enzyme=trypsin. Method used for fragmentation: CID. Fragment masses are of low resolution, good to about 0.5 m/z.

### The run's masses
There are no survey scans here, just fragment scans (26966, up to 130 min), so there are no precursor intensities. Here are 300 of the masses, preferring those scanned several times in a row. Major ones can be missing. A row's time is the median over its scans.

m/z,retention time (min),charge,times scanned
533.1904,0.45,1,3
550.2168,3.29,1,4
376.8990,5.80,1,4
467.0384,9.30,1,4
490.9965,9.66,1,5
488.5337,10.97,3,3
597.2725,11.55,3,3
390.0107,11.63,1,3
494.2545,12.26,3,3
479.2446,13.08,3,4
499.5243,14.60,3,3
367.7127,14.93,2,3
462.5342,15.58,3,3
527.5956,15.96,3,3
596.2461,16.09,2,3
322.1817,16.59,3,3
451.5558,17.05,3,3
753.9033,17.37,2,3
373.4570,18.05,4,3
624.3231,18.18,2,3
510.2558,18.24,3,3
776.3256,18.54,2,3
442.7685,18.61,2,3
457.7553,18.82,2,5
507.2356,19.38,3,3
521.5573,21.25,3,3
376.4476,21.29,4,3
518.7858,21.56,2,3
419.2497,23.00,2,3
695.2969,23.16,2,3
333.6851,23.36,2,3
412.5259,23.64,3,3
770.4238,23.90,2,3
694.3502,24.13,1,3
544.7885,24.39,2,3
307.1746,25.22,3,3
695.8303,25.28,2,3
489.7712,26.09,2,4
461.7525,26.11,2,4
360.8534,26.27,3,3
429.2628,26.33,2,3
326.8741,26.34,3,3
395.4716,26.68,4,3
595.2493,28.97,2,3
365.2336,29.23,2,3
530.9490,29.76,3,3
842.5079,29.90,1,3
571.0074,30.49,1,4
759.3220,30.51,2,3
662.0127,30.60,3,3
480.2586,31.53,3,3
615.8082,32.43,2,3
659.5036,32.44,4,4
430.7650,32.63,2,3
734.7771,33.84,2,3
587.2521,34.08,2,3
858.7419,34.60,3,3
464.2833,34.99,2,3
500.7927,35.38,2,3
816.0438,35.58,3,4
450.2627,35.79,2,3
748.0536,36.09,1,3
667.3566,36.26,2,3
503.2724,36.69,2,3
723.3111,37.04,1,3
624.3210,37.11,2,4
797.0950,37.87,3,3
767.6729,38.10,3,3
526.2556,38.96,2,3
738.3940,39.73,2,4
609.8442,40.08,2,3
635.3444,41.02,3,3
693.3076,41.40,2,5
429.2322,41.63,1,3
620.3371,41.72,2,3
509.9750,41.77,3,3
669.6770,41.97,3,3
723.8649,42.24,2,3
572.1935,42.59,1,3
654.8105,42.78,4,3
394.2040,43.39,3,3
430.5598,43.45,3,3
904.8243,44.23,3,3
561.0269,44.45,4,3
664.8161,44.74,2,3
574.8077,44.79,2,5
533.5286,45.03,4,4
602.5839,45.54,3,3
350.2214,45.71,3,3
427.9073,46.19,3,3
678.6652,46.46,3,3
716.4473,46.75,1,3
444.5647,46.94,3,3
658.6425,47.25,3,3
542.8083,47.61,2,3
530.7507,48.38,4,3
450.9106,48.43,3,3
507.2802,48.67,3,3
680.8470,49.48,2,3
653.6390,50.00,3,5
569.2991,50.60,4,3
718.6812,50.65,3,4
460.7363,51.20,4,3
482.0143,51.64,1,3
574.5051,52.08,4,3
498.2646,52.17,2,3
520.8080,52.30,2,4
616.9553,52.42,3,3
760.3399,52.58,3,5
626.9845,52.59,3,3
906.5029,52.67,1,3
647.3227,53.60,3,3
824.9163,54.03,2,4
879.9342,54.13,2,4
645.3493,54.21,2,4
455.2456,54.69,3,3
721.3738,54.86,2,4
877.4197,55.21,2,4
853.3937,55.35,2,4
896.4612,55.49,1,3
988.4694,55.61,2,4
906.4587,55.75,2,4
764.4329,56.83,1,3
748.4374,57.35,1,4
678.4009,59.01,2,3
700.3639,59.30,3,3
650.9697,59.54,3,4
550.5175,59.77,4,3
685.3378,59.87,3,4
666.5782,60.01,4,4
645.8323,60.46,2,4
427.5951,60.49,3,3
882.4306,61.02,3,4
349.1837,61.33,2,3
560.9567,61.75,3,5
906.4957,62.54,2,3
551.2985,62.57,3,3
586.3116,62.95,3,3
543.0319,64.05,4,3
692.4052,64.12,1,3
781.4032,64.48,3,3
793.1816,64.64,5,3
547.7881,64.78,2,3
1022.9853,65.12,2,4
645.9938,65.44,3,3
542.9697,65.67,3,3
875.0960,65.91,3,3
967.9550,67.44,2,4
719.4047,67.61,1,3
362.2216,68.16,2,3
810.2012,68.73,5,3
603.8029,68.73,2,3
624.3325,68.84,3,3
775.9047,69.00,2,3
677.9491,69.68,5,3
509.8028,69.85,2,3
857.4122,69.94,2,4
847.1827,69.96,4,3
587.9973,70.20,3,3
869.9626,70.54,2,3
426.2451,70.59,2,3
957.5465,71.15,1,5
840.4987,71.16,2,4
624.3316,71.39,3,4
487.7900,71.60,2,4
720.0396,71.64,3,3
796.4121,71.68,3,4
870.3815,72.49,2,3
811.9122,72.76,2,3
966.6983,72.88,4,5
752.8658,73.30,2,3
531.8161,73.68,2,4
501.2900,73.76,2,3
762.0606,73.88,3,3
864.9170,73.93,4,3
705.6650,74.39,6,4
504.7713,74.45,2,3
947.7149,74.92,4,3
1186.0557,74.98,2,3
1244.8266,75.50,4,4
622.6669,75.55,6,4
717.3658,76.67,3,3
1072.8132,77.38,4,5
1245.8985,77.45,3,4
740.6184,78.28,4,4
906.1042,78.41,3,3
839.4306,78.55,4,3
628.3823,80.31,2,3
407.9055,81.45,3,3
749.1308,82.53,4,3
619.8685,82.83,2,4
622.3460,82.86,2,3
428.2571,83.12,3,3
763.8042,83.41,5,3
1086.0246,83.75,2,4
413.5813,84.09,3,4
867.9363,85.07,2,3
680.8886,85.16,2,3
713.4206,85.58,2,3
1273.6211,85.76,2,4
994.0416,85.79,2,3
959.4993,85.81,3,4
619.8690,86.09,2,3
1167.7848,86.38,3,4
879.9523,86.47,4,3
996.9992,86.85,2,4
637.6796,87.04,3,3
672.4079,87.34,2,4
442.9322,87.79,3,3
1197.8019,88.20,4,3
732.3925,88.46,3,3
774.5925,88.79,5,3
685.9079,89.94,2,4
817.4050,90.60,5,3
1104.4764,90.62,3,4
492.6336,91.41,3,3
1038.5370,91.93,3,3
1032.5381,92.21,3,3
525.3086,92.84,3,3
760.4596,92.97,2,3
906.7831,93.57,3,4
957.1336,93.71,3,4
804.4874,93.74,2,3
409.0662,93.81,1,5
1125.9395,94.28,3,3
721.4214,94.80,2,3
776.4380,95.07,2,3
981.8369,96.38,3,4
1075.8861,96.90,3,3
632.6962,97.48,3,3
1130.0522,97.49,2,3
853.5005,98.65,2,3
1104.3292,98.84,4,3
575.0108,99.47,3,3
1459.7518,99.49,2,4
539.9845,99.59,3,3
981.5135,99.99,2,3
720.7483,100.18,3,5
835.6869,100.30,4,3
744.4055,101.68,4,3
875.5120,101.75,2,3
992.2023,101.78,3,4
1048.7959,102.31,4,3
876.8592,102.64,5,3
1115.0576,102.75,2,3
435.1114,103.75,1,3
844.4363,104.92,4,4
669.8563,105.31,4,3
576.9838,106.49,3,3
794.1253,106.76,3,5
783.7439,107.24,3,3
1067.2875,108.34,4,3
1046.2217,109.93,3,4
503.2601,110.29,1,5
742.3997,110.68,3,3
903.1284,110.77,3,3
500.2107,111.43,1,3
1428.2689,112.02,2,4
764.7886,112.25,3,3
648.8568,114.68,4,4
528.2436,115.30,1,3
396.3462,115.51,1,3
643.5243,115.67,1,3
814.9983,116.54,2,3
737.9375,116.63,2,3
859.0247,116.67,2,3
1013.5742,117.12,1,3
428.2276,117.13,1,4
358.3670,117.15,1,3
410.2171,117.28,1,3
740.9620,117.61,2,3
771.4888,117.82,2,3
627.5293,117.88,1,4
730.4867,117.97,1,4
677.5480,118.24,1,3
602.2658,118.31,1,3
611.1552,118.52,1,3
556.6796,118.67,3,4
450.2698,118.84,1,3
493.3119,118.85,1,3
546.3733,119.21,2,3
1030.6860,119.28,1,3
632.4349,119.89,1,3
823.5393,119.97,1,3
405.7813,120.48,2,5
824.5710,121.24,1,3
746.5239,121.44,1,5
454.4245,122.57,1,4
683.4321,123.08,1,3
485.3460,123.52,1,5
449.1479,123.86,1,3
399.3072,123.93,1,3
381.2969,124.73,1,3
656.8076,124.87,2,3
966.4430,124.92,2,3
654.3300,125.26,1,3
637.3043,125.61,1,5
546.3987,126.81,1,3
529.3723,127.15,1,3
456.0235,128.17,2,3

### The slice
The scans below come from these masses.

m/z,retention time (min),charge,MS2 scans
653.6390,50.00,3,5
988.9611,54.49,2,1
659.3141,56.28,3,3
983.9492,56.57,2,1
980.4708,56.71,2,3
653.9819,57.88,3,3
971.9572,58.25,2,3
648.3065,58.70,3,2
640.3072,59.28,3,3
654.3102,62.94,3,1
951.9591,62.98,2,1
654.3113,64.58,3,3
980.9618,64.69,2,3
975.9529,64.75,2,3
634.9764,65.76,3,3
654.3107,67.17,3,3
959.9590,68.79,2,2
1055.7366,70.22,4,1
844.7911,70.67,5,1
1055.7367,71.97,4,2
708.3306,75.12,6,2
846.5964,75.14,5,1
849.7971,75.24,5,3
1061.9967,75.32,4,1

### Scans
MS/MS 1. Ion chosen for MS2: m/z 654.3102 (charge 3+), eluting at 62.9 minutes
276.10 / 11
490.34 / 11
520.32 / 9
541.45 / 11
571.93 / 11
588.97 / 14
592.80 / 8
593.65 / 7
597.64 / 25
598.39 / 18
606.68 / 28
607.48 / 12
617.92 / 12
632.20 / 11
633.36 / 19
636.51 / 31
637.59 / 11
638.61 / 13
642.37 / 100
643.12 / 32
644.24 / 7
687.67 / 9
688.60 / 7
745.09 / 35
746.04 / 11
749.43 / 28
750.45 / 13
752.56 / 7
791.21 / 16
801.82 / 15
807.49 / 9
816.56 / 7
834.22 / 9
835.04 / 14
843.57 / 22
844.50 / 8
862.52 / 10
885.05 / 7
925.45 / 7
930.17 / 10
Sequence: DLHNMQN(+0.98)GSTLVC(+57.02)TLTR (50%); else DLHNMQ(+0.98)NGSTLVC(+57.02)TLTR (10%); else DLHN(+0.98)MQNGSTLVC(+57.02)TLTR (5%)
What each peak is (best match):
276.10 → y2
490.34 → y4
541.45 → b10-18^2
606.68 → b11^2
633.36 → y5-17
749.43 → y6
750.45 → y6+i
843.57 → b15^2
862.52 → y7
885.05 → b16-18^2

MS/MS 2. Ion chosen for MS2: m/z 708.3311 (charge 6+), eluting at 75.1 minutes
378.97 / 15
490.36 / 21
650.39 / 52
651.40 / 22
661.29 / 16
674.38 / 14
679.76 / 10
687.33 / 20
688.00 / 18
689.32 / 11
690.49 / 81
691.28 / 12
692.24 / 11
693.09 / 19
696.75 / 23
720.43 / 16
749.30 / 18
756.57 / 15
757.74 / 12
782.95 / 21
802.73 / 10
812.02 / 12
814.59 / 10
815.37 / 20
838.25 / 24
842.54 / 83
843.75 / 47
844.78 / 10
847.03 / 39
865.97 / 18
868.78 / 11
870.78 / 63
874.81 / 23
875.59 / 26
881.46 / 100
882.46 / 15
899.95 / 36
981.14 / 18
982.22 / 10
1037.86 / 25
Sequence: EGRPFSGVTAC(+57.02)LDFC(+57.02)AHAHRDLHNM(+15.99)QNGSTLVC(+57.02)TLTR (60%)
What each peak is:
490.36 → y4
650.39 → y5
651.40 → y5+i
674.38 → b6
749.30 → y6

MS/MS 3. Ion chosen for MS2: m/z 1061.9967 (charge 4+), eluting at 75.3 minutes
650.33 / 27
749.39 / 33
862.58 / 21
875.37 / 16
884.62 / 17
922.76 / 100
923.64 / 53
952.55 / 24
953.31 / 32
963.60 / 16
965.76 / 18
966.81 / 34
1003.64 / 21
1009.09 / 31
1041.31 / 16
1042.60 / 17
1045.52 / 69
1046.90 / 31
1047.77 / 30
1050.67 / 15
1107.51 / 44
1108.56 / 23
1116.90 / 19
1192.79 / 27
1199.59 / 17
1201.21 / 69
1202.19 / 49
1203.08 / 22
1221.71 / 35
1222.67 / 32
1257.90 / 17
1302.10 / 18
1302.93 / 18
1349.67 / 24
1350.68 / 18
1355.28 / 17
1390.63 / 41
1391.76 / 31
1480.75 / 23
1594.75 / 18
Sequence: EGRPFSGVTAC(+57.02)LDFC(+57.02)AHAHRDLHNM(+15.99)QNGSTLVC(+57.02)TLTR (85%)
What each peak is:
650.33 → y5
749.39 → y6
862.58 → y7
952.55 → y24^3
953.31 → b17^2
963.60 → y8
1009.09 → b26^3
1046.90 → b27^3
1050.67 → y9
1107.51 → y10
1108.56 → y10+i
1199.59 → b32^3
1221.71 → y11
1222.67 → y11+i
1349.67 → y12
1350.68 → y12+i
1390.63 → b13
1391.76 → b13+i

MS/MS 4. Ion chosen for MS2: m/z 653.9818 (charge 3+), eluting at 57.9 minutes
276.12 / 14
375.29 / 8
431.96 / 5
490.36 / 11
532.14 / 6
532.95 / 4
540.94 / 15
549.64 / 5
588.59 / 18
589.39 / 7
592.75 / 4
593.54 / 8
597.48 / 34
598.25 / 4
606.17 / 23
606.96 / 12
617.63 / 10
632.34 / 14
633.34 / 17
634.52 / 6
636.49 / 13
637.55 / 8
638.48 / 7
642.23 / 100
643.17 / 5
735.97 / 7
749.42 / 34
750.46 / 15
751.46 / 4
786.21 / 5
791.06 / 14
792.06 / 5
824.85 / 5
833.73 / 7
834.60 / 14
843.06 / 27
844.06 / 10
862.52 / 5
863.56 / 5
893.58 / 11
Sequence: DLHNMQNGSTLVC(+57.02)TLTR (90%)
What each peak is:
276.12 → y2
375.29 → y6^2
431.96 → y7^2
490.36 → y4
540.94 → b10-18^2
597.48 → b11-18^2
606.17 → b11^2
632.34 → y5-18
633.34 → y5-17
634.52 → y5-17+i
735.97 → b13^2
749.42 → y6
750.46 → y6+i
843.06 → b15^2
862.52 → y7
893.58 → b16^2

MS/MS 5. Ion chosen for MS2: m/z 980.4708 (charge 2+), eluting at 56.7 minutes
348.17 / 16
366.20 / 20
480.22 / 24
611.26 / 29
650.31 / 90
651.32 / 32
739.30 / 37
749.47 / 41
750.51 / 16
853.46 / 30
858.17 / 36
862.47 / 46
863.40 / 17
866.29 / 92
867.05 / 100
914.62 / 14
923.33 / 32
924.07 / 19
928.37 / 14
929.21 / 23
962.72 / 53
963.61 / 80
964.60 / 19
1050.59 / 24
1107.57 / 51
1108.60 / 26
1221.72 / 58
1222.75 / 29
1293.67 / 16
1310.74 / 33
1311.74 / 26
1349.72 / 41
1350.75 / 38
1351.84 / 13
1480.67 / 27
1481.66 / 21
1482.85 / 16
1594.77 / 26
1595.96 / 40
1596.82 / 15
Against scan 3, this peptide measures about 2285.03 Da lighter. Recurring here: scan 3's y5, y6, y7, y8, y9, y10, y11 and y12.
Sequence: DLHNMQNGSTLVC(+57.02)TLTR (99%)
What each peak is:
348.17 → b3-18
366.20 → b3
480.22 → b4
611.26 → b5
650.31 → y5
651.32 → y5+i
739.30 → b6
749.47 → y6
750.51 → y6+i
853.46 → b7
862.47 → y7
863.40 → y7+i
866.29 → y15^2
923.33 → y16^2
963.61 → y8
964.60 → y8+i
1050.59 → y9
1107.57 → y10
1108.60 → y10+i
1221.72 → y11
1222.75 → y11+i
1293.67 → b12-17
1310.74 → b12
1311.74 → b12+i
1349.72 → y12
1350.75 → y12+i
1480.67 → y13
1481.66 → y13+i
1594.77 → y14

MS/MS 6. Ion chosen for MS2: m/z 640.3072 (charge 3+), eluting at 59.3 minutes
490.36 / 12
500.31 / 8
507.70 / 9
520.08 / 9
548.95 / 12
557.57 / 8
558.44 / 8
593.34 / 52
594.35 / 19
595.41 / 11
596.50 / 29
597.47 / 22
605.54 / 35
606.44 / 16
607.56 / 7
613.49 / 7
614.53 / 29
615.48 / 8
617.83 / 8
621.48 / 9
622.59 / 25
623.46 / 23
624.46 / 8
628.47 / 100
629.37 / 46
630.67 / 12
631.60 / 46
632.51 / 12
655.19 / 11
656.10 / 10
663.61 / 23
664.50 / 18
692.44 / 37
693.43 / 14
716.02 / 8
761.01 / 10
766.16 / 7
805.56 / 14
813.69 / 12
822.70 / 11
Sequence: DLHNM(+15.99)QNGSTLVCTLTR (90%)
What each peak is:
490.36 → y4
593.34 → y5
594.35 → y5+i
605.54 → b11-18^2
614.53 → b11^2
692.44 → y6
693.43 → y6+i
766.16 → b14^2
805.56 → y7
822.70 → b15^2

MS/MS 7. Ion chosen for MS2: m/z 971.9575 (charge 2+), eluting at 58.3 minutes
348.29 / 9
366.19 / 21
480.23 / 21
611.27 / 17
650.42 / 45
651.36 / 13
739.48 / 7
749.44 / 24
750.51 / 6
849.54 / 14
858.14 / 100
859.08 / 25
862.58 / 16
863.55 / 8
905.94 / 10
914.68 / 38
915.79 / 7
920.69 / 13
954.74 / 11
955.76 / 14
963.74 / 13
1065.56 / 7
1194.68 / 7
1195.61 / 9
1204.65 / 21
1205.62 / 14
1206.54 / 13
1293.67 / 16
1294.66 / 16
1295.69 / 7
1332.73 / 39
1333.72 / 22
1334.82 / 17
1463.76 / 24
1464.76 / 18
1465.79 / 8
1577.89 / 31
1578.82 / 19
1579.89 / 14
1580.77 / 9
Against scan 5, this peptide measures about 17.03 Da lighter. Recurring here: scan 5's b3, b4, b5, b6, y5, y6 and y7. Shifted by that mass: scan 5's b12 to 1293.67, y11 to 1204.65, y12 to 1332.73, y13 to 1463.76, y14 to 1577.89.
Sequence: DLHNMQN(-17.03)GSTLVC(+57.02)TLTR (70%)
What each peak is:
348.29 → b3-18
366.19 → b3
480.23 → b4
611.27 → b5
650.42 → y5
651.36 → y5+i
739.48 → b6
749.44 → y6
750.51 → y6+i
858.14 → y15^2
862.58 → y7
863.55 → y7+i
914.68 → y16^2
1194.68 → b11
1204.65 → y11
1205.62 → y11+i
1293.67 → b12
1294.66 → b12+i
1332.73 → y12
1333.72 → y12+i
1463.76 → y13
1464.76 → y13+i
1577.89 → y14
1578.82 → y14+i

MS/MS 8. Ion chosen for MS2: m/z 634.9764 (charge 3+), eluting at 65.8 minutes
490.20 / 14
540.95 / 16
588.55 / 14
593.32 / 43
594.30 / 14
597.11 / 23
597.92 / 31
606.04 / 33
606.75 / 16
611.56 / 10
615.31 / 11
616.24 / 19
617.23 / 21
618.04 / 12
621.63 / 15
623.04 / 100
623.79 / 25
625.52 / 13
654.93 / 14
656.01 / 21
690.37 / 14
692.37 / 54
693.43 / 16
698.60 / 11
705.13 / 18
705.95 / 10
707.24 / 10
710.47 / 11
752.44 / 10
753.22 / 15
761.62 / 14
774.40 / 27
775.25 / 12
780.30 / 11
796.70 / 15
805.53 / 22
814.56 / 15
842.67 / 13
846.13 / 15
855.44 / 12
Relative to scan 4, the neutral mass is about 57.02 Da lighter. The peaks in common include scan 4's b11^2. Shifted by that mass, divided by the ion's charge: scan 4's b13^2 to 707.24, b15^2 to 814.56, y6 to 692.37, y7 to 805.53.
Sequence: DLHNMQNGSTLVCTLTR (90%)
What each peak is:
490.20 → y4 or b9-18^2
593.32 → y5
594.30 → y5+i
606.04 → b11^2
656.01 → b12^2
692.37 → y6
693.43 → y6+i
707.24 → b13^2
805.53 → y7
814.56 → b15^2

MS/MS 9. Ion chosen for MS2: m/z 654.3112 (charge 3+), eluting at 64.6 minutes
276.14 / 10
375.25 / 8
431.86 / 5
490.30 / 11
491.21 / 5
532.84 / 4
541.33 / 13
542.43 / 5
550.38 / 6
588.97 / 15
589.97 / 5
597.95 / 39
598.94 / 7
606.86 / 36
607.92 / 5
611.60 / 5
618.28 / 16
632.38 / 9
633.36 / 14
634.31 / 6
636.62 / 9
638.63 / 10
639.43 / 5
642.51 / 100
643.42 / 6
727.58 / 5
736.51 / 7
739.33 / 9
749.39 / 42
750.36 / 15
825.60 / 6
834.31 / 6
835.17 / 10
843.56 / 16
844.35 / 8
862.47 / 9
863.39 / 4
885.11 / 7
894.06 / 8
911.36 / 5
Against scan 5, this peptide measures about 0.98 Da heavier. The peaks in common include that scan's b6, y6 and y7.
Sequence: DLHNMQN(+0.98)GSTLVC(+57.02)TLTR (85%)
What each peak is:
276.14 → y2
375.25 → y6^2
431.86 → y7^2
490.30 → y4
491.21 → y4+i
541.33 → b10-18^2
550.38 → b10^2
597.95 → b11-18^2
606.86 → b11^2
632.38 → y5-18
633.36 → y5-17
634.31 → y5-17+i
736.51 → b13^2
739.33 → b6
749.39 → y6
750.36 → y6+i
843.56 → b15^2
862.47 → y7
863.39 → y7+i
894.06 → b16^2
911.36 → b8

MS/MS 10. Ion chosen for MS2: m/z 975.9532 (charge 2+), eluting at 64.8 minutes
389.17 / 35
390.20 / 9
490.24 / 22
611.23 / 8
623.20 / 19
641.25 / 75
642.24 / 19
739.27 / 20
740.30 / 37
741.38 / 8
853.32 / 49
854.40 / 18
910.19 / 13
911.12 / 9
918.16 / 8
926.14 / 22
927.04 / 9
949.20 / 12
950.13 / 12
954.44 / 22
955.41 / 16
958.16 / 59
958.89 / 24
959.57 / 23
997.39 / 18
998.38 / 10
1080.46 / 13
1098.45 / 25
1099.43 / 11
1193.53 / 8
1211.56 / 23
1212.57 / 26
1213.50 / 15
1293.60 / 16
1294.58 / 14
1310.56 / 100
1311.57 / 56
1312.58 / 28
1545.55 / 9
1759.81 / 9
Against scan 5, the neutral mass is about 9.04 Da lighter. The peaks in common include scan 5's b5, b6 and b12. Moved by the same mass: scan 5's y5 to 641.25, y6 to 740.30, y8 to 954.44, y11 to 1212.57.
Sequence: DLHNMQNGSTLVC(+47.98)TLTR (90%)
What each peak is:
389.17 → y3
390.20 → y3+i
490.24 → y4
611.23 → b5
623.20 → y5-18
641.25 → y5
642.24 → y5+i
739.27 → b6
740.30 → y6
741.38 → y6+i
853.32 → b7 or y7
910.19 → b8
911.12 → b8+i
954.44 → y8
955.41 → y8+i
997.39 → b9
998.38 → b9+i
1080.46 → y10-18 or b10-18
1098.45 → y10 or b10
1193.53 → b11-18
1211.56 → b11
1212.57 → y11
1213.50 → y11+i
1293.60 → b12-17
1294.58 → b12-17+i
1310.56 → b12
1311.57 → b12+i
1545.55 → b14-17
1759.81 → b16-17

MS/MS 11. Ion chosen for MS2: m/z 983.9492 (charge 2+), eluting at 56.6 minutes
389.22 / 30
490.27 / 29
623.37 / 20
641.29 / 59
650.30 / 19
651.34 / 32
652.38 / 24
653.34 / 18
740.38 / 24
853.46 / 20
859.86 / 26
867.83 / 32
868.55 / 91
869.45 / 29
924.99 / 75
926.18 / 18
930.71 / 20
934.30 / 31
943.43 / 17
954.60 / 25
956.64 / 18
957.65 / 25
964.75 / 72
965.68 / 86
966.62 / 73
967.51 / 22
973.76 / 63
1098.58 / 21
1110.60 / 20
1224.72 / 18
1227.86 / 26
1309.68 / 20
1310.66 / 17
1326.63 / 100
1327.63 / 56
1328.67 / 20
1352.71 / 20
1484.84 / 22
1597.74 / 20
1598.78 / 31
Against scan 10, this peptide measures about 15.99 Da heavier. Shared peaks include that scan's y3, y4, y5, y6 and y8. Shifted by that mass: scan 10's b12 to 1326.63.
Sequence: DLHNM(+15.99)QNGSTLVC(+47.98)TLTR (90%)
What each peak is:
389.22 → y3
490.27 → y4
623.37 → y5-18
641.29 → y5
740.38 → y6
853.46 → y7
954.60 → y8
1098.58 → y10
1309.68 → b12-17
1310.66 → b12-17+i
1326.63 → b12
1327.63 → b12+i

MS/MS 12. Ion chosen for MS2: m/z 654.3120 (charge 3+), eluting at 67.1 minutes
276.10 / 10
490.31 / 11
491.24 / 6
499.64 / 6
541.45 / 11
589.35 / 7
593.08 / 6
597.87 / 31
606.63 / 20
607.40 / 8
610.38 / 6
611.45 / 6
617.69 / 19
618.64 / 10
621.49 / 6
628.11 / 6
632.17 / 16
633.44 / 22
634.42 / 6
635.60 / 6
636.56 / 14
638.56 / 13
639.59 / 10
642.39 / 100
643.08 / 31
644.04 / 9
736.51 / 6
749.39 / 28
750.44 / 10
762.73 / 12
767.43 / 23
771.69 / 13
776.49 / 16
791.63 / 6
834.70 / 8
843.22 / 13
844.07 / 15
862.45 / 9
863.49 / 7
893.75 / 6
Same precursor as scan 9, but 3 min later. Recurring here: scan 9's b11^2, b13^2, b15^2, b16^2, y2, y4, y6 and y7.
Sequence: DLHNMQN(+0.98)GSTLVC(+57.02)TLTR (60%); else DLHNMQ(+0.98)NGSTLVC(+57.02)TLTR (15%); else DLHN(+0.98)MQNGSTLVC(+57.02)TLTR (10%)
What each peak is (best match):
276.10 → y2
490.31 → y4
499.64 → b9^2
541.45 → b10-18^2
597.87 → b11-18^2
606.63 → b11^2
736.51 → b13^2
749.39 → y6
750.44 → y6+i
843.22 → b15^2
862.45 → y7
893.75 → b16^2

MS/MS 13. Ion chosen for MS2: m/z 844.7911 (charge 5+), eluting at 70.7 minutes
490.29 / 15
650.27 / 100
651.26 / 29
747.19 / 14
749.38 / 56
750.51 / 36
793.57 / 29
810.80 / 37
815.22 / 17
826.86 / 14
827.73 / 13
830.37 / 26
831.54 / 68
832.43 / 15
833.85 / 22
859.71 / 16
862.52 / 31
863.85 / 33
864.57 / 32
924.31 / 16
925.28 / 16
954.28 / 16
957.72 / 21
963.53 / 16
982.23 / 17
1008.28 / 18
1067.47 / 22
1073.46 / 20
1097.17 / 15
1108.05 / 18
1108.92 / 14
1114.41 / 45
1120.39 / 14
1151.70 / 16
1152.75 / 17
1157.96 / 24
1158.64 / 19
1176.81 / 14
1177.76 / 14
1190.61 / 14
Sequence: no peptide assigned

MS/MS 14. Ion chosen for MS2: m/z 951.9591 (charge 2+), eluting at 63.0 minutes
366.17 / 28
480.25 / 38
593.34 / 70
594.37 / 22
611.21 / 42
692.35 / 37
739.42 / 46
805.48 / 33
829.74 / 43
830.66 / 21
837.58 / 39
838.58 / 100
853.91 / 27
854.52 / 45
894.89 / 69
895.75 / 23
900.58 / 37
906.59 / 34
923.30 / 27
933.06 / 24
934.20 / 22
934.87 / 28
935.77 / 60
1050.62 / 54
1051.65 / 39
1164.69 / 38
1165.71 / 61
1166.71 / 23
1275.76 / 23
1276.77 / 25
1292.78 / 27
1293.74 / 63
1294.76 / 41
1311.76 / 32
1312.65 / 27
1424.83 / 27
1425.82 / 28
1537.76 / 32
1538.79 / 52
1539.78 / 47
The same neutral mass as scan 8, at another charge, but 3 min earlier. The peaks in common include scan 8's y5, y6 and y7.
Sequence: DLHNMQNGSTLVCTLTR (99%)
What each peak is:
366.17 → b3
480.25 → b4
593.34 → y5
594.37 → y5+i
611.21 → b5
692.35 → y6
739.42 → b6
805.48 → y7
906.59 → y8
1050.62 → y10
1051.65 → y10+i
1164.69 → y11
1275.76 → y12-17
1292.78 → y12
1537.76 → y14

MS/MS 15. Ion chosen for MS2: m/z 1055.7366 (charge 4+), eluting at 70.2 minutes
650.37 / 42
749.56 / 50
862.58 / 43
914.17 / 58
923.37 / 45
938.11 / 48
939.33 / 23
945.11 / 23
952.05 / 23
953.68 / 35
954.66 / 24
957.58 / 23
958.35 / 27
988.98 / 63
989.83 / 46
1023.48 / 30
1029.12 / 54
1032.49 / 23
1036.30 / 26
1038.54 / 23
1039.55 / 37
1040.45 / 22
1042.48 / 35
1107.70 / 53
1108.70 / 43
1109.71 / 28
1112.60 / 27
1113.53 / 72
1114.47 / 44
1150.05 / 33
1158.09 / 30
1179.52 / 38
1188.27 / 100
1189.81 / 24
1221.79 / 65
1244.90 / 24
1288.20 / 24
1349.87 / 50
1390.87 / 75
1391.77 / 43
Sequence: unknown

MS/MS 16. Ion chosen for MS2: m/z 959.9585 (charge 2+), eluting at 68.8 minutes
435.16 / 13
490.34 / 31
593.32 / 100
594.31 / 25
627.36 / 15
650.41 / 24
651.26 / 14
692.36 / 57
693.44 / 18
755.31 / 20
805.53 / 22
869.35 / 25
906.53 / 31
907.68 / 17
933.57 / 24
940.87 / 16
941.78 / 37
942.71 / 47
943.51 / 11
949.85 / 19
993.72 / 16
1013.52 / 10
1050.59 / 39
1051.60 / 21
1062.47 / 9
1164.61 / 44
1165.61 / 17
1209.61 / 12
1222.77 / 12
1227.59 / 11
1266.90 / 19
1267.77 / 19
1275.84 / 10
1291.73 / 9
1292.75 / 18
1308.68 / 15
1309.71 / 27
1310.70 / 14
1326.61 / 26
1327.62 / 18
Same neutral mass as scan 6, in a different charge state, but 10 min later. Shared peaks include that scan's y4, y5, y6 and y7.
Sequence: DLHNM(+15.99)QNGSTLVCTLTR (98%)
What each peak is:
490.34 → y4
593.32 → y5
594.31 → y5+i
627.36 → b5
692.36 → y6
693.44 → y6+i
755.31 → b6
805.53 → y7
869.35 → b7
906.53 → y8
907.68 → y8+i
1013.52 → b9
1050.59 → y10
1051.60 → y10+i
1164.61 → y11
1165.61 → y11+i
1209.61 → b11-18
1227.59 → b11
1292.75 → y12
1308.68 → b12-18
1326.61 → b12
1327.62 → b12+i

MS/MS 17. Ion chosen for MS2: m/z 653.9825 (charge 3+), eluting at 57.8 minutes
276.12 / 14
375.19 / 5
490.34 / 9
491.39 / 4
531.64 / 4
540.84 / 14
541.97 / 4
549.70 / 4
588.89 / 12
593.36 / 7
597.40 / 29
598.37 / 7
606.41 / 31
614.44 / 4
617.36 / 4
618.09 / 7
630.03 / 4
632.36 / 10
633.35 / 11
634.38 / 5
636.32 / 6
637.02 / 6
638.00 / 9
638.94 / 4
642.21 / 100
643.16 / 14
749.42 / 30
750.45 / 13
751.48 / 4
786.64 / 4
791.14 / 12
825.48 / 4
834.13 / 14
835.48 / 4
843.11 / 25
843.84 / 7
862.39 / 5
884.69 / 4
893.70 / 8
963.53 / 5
Same neutral mass as scan 5, at another charge. The peaks in common include scan 5's y6, y7 and y8.
Sequence: DLHNMQNGSTLVC(+57.02)TLTR (90%)
What each peak is:
276.12 → y2
375.19 → y6^2
490.34 → y4
540.84 → b10-18^2
549.70 → b10^2
593.36 → b5-18
597.40 → b11-18^2
606.41 → b11^2
632.36 → y5-18
633.35 → y5-17
634.38 → y5-17+i
749.42 → y6
750.45 → y6+i
786.64 → b14^2
834.13 → b15-18^2
835.48 → b7-18
843.11 → b15^2
862.39 → y7
893.70 → b16^2
963.53 → y8

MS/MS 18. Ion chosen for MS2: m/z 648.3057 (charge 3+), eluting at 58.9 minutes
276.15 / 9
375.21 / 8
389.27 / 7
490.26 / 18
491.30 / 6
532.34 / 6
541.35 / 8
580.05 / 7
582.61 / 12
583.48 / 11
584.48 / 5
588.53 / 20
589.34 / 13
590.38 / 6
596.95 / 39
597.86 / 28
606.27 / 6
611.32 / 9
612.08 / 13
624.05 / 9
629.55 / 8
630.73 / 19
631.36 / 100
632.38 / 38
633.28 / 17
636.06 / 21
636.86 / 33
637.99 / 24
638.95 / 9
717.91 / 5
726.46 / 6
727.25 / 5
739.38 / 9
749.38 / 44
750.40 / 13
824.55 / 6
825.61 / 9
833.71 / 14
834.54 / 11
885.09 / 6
Sequence: DLHNMQN(-17.03)GSTLVC(+57.02)TLTR (45%); else DLHN(-17.03)MQNGSTLVC(+57.02)TLTR (10%); else DLHNMQ(-17.03)NGSTLVC(+57.02)TLTR (10%)
What each peak is (best match):
276.15 → y2
375.21 → y6^2
389.27 → y3
490.26 → y4
491.30 → y4+i
532.34 → b10-18^2
541.35 → b10^2
611.32 → b5
739.38 → b6
749.38 → y6
750.40 → y6+i
885.09 → b16^2

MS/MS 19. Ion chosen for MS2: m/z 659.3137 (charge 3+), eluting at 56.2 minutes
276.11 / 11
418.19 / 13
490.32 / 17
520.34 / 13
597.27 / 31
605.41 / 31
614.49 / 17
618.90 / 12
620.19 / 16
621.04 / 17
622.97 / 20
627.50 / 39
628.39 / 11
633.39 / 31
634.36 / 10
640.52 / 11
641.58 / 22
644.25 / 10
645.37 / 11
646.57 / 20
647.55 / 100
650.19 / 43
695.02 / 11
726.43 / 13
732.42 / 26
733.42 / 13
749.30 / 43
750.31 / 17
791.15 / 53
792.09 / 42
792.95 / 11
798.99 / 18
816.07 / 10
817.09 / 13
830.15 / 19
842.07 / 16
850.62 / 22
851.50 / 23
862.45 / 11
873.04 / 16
Against scan 16, the neutral mass is about 57.02 Da heavier. The peaks in common include that scan's y4. Shifted by that mass: scan 16's y5 to 650.19, y6 to 749.30, y7 to 862.45.
Sequence: DLHNM(+15.99)QNGSTLVC(+57.02)TLTR (90%)
What each peak is:
276.11 → y2
490.32 → y4
605.41 → b11-18^2
614.49 → b11^2
650.19 → y5
732.42 → y6-17
733.42 → y6-17+i
749.30 → y6
750.31 → y6+i
842.07 → b15-18^2
862.45 → y7

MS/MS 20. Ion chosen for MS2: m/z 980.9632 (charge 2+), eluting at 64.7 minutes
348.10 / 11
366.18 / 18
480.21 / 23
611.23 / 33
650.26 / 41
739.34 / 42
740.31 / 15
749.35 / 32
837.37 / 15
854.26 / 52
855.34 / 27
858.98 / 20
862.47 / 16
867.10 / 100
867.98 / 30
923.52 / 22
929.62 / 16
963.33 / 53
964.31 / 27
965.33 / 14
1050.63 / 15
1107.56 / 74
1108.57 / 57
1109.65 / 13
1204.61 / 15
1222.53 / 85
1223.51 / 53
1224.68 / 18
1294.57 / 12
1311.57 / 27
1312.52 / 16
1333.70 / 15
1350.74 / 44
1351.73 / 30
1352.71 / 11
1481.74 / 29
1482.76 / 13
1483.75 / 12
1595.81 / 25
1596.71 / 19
Same neutral mass as scan 9, at another charge and at about the same time. Recurring here: that scan's b6, y6 and y7.
Sequence: DLHNMQN(+0.98)GSTLVC(+57.02)TLTR (98%)
What each peak is:
348.10 → b3-18
366.18 → b3
480.21 → b4
611.23 → b5
650.26 → y5
739.34 → b6
740.31 → b6+i
749.35 → y6
837.37 → b7-17
854.26 → b7
855.34 → b7+i
862.47 → y7
867.10 → y15^2
923.52 → y16^2
963.33 → y8
964.31 → y8+i
1050.63 → y9
1107.56 → y10
1108.57 → y10+i
1204.61 → y11-18
1222.53 → y11
1223.51 → y11+i
1294.57 → b12-17
1311.57 → b12
1312.52 → b12+i
1333.70 → y12-17
1350.74 → y12
1351.73 → y12+i
1481.74 → y13
1482.76 → y13+i
1595.81 → y14
1596.71 → y14+i

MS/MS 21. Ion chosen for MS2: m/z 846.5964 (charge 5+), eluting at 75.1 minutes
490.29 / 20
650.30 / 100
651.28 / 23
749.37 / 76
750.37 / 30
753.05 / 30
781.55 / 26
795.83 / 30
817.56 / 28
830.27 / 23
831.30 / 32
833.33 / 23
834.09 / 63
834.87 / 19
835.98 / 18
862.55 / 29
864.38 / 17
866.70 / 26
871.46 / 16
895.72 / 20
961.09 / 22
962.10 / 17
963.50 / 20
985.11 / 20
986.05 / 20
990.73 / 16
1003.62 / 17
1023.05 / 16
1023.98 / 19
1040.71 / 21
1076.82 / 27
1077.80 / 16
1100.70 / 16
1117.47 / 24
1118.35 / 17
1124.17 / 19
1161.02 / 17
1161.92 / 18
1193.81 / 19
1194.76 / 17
Compared with scan 3, this peptide measures about 16.01 Da lighter. The peaks in common include that scan's y5, y6, y7 and y8.
Sequence: EGRPFSGVTAC(+57.02)LDFC(+57.02)AHAHRDLHNMQNGSTLVC(+57.02)TLTR (90%)
What each peak is:
490.29 → y4
650.30 → y5
651.28 → y5+i
749.37 → y6
750.37 → y6+i
830.27 → b8
862.55 → y7
963.50 → y8
1076.82 → y27^3

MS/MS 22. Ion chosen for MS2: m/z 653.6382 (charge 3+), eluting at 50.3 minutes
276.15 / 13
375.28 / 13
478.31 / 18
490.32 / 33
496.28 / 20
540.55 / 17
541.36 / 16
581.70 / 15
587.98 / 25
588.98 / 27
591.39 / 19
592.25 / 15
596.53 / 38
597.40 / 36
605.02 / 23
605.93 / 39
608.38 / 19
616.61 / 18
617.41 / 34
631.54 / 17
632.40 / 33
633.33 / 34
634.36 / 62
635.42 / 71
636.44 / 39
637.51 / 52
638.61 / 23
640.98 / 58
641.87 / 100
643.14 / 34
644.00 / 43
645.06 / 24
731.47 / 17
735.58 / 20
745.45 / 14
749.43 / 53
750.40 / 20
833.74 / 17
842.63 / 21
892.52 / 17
Sequence: DLHN(-17.03)M(+15.99)QNGSTLVC(+57.02)TLTR (10%); else DLHNM(+15.99)QN(-17.03)GSTLVC(+57.02)TLTR (10%); else DLHNM(+15.99)Q(-17.03)NGSTLVC(+57.02)TLTR (10%)
What each peak is (best match):
276.15 → y2
375.28 → y6^2
490.32 → y4
605.93 → b11^2
731.47 → y6-18
735.58 → b13^2
749.43 → y6
750.40 → y6+i
842.63 → b15^2

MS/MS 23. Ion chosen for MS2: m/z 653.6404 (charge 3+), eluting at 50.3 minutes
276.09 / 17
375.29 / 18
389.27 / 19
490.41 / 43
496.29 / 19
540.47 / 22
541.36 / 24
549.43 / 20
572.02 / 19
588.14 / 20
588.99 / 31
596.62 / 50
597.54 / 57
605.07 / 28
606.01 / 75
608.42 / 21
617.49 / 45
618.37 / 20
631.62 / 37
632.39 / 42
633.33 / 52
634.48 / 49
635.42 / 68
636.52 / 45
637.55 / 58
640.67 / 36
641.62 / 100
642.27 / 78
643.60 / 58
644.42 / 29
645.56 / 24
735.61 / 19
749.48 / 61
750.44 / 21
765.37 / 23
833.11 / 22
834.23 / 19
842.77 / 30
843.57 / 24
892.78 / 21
Sequence: DLHNM(+15.99)QN(-17.03)GSTLVC(+57.02)TLTR (15%); else DLHN(-17.03)M(+15.99)QNGSTLVC(+57.02)TLTR (15%); else DLHNM(+15.99)Q(-17.03)NGSTLVC(+57.02)TLTR (10%)
What each peak is (best match):
276.09 → y2
375.29 → y6^2
389.27 → y3
490.41 → y4
540.47 → b10-18^2
549.43 → b10^2
606.01 → b11^2
735.61 → b13^2
749.48 → y6
750.44 → y6+i
842.77 → b15^2
892.78 → b16^2

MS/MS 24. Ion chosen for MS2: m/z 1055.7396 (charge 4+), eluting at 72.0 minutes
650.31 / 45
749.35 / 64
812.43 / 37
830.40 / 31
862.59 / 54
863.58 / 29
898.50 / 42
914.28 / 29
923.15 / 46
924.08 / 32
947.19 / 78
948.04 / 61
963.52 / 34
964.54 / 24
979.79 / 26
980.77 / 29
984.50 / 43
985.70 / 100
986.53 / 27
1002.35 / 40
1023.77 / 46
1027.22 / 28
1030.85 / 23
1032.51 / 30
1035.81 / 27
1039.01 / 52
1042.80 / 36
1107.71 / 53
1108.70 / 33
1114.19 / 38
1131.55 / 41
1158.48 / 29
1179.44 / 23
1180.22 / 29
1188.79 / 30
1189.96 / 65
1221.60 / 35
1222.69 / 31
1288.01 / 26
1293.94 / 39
Sequence: EGRPFSGVTAC(+47.98)LDFC(+57.02)AHAHRDLHNMQNGSTLVC(+57.02)TLTR (30%)
What each peak is:
650.31 → y5
749.35 → y6
812.43 → b8-18
830.40 → b8
862.59 → y7
863.58 → y7+i
914.28 → b24^3 or b9-17
947.19 → y24^3
963.52 → y8
964.54 → y8+i
980.77 → y17^2
984.50 → b18^2 or b10-18
985.70 → y25^3
1107.71 → y10
1108.70 → y10+i
1179.44 → b21-18^2
1188.79 → b21^2
1221.60 → y11
1222.69 → y11+i

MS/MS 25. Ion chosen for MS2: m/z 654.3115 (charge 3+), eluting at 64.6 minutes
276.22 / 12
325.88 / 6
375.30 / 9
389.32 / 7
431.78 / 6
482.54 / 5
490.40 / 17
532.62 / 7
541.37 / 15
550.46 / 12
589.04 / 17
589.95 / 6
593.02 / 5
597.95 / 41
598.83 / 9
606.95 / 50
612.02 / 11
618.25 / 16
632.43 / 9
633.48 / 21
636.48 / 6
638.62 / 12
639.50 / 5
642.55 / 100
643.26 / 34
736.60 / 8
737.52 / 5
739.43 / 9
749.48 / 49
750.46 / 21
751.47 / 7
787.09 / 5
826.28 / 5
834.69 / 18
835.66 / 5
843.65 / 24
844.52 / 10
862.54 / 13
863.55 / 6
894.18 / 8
The same neutral mass as scan 20, in a different charge state and at about the same time. The peaks in common include that scan's b6, y6 and y7.
Sequence: DLHNMQN(+0.98)GSTLVC(+57.02)TLTR (85%)
What each peak is:
276.22 → y2
325.88 → y5^2
375.30 → y6^2
389.32 → y3
431.78 → y7^2
482.54 → y8^2
490.40 → y4
541.37 → b10-18^2
550.46 → b10^2
597.95 → b11-18^2
606.95 → b11^2
612.02 → y11^2
632.43 → y5-18
736.60 → b13^2
739.43 → b6
749.48 → y6
750.46 → y6+i
787.09 → b14^2
834.69 → b15-18^2
843.65 → b15^2
862.54 → y7
863.55 → y7+i
894.18 → b16^2

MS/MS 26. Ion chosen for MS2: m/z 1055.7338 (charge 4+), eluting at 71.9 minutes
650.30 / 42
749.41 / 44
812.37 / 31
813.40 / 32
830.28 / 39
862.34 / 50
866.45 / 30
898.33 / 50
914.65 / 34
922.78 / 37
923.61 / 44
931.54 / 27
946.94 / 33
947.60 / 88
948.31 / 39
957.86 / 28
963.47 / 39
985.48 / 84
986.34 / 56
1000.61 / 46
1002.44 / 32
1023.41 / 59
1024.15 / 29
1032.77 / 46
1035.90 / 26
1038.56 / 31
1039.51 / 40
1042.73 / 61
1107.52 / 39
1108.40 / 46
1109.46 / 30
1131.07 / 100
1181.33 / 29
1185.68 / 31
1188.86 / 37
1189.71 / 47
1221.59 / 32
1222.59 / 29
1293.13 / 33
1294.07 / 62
Relative to scan 21, this peptide measures about 9.04 Da lighter. Recurring here: scan 21's y5, y6, y7 and y8.
Sequence: EGRPFSGVTAC(+47.98)LDFC(+57.02)AHAHRDLHNMQNGSTLVC(+57.02)TLTR (70%)
What each peak is:
650.30 → y5
749.41 → y6
812.37 → b8-18
862.34 → y7
898.33 → y23^3
931.54 → b9
957.86 → b25^3
963.47 → y8
1002.44 → b10
1023.41 → y26^3
1107.52 → y10
1131.07 → b20^2 or y29^3
1221.59 → y11
1222.59 → y11+i

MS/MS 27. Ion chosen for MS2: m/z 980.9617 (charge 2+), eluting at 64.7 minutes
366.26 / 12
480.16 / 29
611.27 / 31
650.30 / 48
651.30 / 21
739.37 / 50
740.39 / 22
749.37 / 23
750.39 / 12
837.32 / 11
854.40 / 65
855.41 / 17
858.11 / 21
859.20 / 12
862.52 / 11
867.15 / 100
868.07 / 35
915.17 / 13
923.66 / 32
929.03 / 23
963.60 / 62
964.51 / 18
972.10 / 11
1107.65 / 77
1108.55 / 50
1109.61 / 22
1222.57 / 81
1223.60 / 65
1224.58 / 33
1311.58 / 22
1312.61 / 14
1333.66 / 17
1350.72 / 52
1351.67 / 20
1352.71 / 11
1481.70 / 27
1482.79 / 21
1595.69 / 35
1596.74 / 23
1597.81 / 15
The same neutral mass as scan 9, at another charge and at about the same time. Recurring here: scan 9's b6, y6 and y7.
Sequence: DLHNMQN(+0.98)GSTLVC(+57.02)TLTR (98%)
What each peak is:
366.26 → b3
480.16 → b4
611.27 → b5
650.30 → y5
651.30 → y5+i
739.37 → b6
740.39 → b6+i
749.37 → y6
750.39 → y6+i
837.32 → b7-17
854.40 → b7
855.41 → b7+i
858.11 → y15-18^2
862.52 → y7
867.15 → y15^2
923.66 → y16^2
963.60 → y8
964.51 → y8+i
972.10 → precursor-18^2
1107.65 → y10
1108.55 → y10+i
1222.57 → y11
1223.60 → y11+i
1311.58 → b12
1312.61 → b12+i
1333.66 → y12-17
1350.72 → y12
1351.67 → y12+i
1481.70 → y13
1482.79 → y13+i
1595.69 → y14
1596.74 → y14+i

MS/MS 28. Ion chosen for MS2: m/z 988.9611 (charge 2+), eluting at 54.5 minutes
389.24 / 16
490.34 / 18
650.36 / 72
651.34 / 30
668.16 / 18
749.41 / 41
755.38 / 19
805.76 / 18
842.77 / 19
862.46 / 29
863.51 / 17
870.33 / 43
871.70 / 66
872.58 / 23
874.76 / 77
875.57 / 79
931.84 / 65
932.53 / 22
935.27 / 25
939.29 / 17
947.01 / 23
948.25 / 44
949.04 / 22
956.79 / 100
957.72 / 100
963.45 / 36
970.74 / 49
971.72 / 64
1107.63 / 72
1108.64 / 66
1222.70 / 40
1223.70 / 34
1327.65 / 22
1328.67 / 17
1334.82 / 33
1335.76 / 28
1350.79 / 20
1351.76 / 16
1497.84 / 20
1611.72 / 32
Relative to scan 19, the neutral mass is about 0.99 Da heavier. Recurring here: scan 19's y4, y5, y6 and y7.
Sequence: DLHNM(+15.99)QN(+0.98)GSTLVC(+57.02)TLTR (98%)
What each peak is:
389.24 → y3
490.34 → y4
650.36 → y5
651.34 → y5+i
749.41 → y6
755.38 → b6
862.46 → y7
863.51 → y7+i
870.33 → b7
874.76 → y15^2
931.84 → y16^2
963.45 → y8
1107.63 → y10
1222.70 → y11
1223.70 → y11+i
1327.65 → b12
1328.67 → b12+i
1350.79 → y12
1351.76 → y12+i
1497.84 → y13
1611.72 → y14

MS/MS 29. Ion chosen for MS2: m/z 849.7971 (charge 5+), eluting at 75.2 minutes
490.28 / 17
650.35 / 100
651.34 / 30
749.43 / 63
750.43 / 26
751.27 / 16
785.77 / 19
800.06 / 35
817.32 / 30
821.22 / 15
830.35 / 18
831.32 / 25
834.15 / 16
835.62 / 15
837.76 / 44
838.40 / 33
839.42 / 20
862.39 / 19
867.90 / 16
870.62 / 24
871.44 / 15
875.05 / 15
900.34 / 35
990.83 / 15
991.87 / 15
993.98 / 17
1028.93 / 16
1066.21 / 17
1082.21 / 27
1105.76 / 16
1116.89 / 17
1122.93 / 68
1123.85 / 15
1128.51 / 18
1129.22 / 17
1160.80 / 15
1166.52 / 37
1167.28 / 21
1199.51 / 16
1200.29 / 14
Same neutral mass as scan 3, in a different charge state and at about the same time. Shared peaks include scan 3's b32^3, y5, y6 and y7.
Sequence: EGRPFSGVTAC(+57.02)LDFC(+57.02)AHAHRDLHNM(+15.99)QNGSTLVC(+57.02)TLTR (85%)
What each peak is:
490.28 → y4
650.35 → y5
651.34 → y5+i
749.43 → y6
750.43 → y6+i
830.35 → b8
862.39 → y7
990.83 → y25^3
1105.76 → y28^3
1199.51 → b32^3

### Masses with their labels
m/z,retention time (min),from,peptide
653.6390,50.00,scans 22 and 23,DLHNM(+15.99)QN(-17.03)GSTLVC(+57.02)TLTR (only a guess)
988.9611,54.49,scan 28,DLHNM(+15.99)QN(+0.98)GSTLVC(+57.02)TLTR
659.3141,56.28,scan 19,DLHNM(+15.99)QNGSTLVC(+57.02)TLTR
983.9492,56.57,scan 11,DLHNM(+15.99)QNGSTLVC(+47.98)TLTR
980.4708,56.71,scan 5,DLHNMQNGSTLVC(+57.02)TLTR
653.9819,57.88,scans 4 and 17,DLHNMQNGSTLVC(+57.02)TLTR
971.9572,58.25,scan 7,DLHNMQN(-17.03)GSTLVC(+57.02)TLTR (uncertain)
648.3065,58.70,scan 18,DLHNMQN(-17.03)GSTLVC(+57.02)TLTR (only a guess)
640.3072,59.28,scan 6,DLHNM(+15.99)QNGSTLVCTLTR
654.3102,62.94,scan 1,DLHNMQN(+0.98)GSTLVC(+57.02)TLTR (only a guess)
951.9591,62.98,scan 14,DLHNMQNGSTLVCTLTR
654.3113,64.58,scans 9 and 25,DLHNMQN(+0.98)GSTLVC(+57.02)TLTR
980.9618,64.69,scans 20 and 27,DLHNMQN(+0.98)GSTLVC(+57.02)TLTR
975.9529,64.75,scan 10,DLHNMQNGSTLVC(+47.98)TLTR
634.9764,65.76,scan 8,DLHNMQNGSTLVCTLTR
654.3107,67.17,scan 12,DLHNMQN(+0.98)GSTLVC(+57.02)TLTR (uncertain)
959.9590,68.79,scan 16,DLHNM(+15.99)QNGSTLVCTLTR
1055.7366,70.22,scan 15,unlabelled
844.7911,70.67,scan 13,unlabelled
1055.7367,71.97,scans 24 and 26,EGRPFSGVTAC(+47.98)LDFC(+57.02)AHAHRDLHNMQNGSTLVC(+57.02)TLTR (uncertain)
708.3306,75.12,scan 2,EGRPFSGVTAC(+57.02)LDFC(+57.02)AHAHRDLHNM(+15.99)QNGSTLVC(+57.02)TLTR (uncertain)
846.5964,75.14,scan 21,EGRPFSGVTAC(+57.02)LDFC(+57.02)AHAHRDLHNMQNGSTLVC(+57.02)TLTR
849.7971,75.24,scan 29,EGRPFSGVTAC(+57.02)LDFC(+57.02)AHAHRDLHNM(+15.99)QNGSTLVC(+57.02)TLTR
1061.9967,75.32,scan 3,EGRPFSGVTAC(+57.02)LDFC(+57.02)AHAHRDLHNM(+15.99)QNGSTLVC(+57.02)TLTR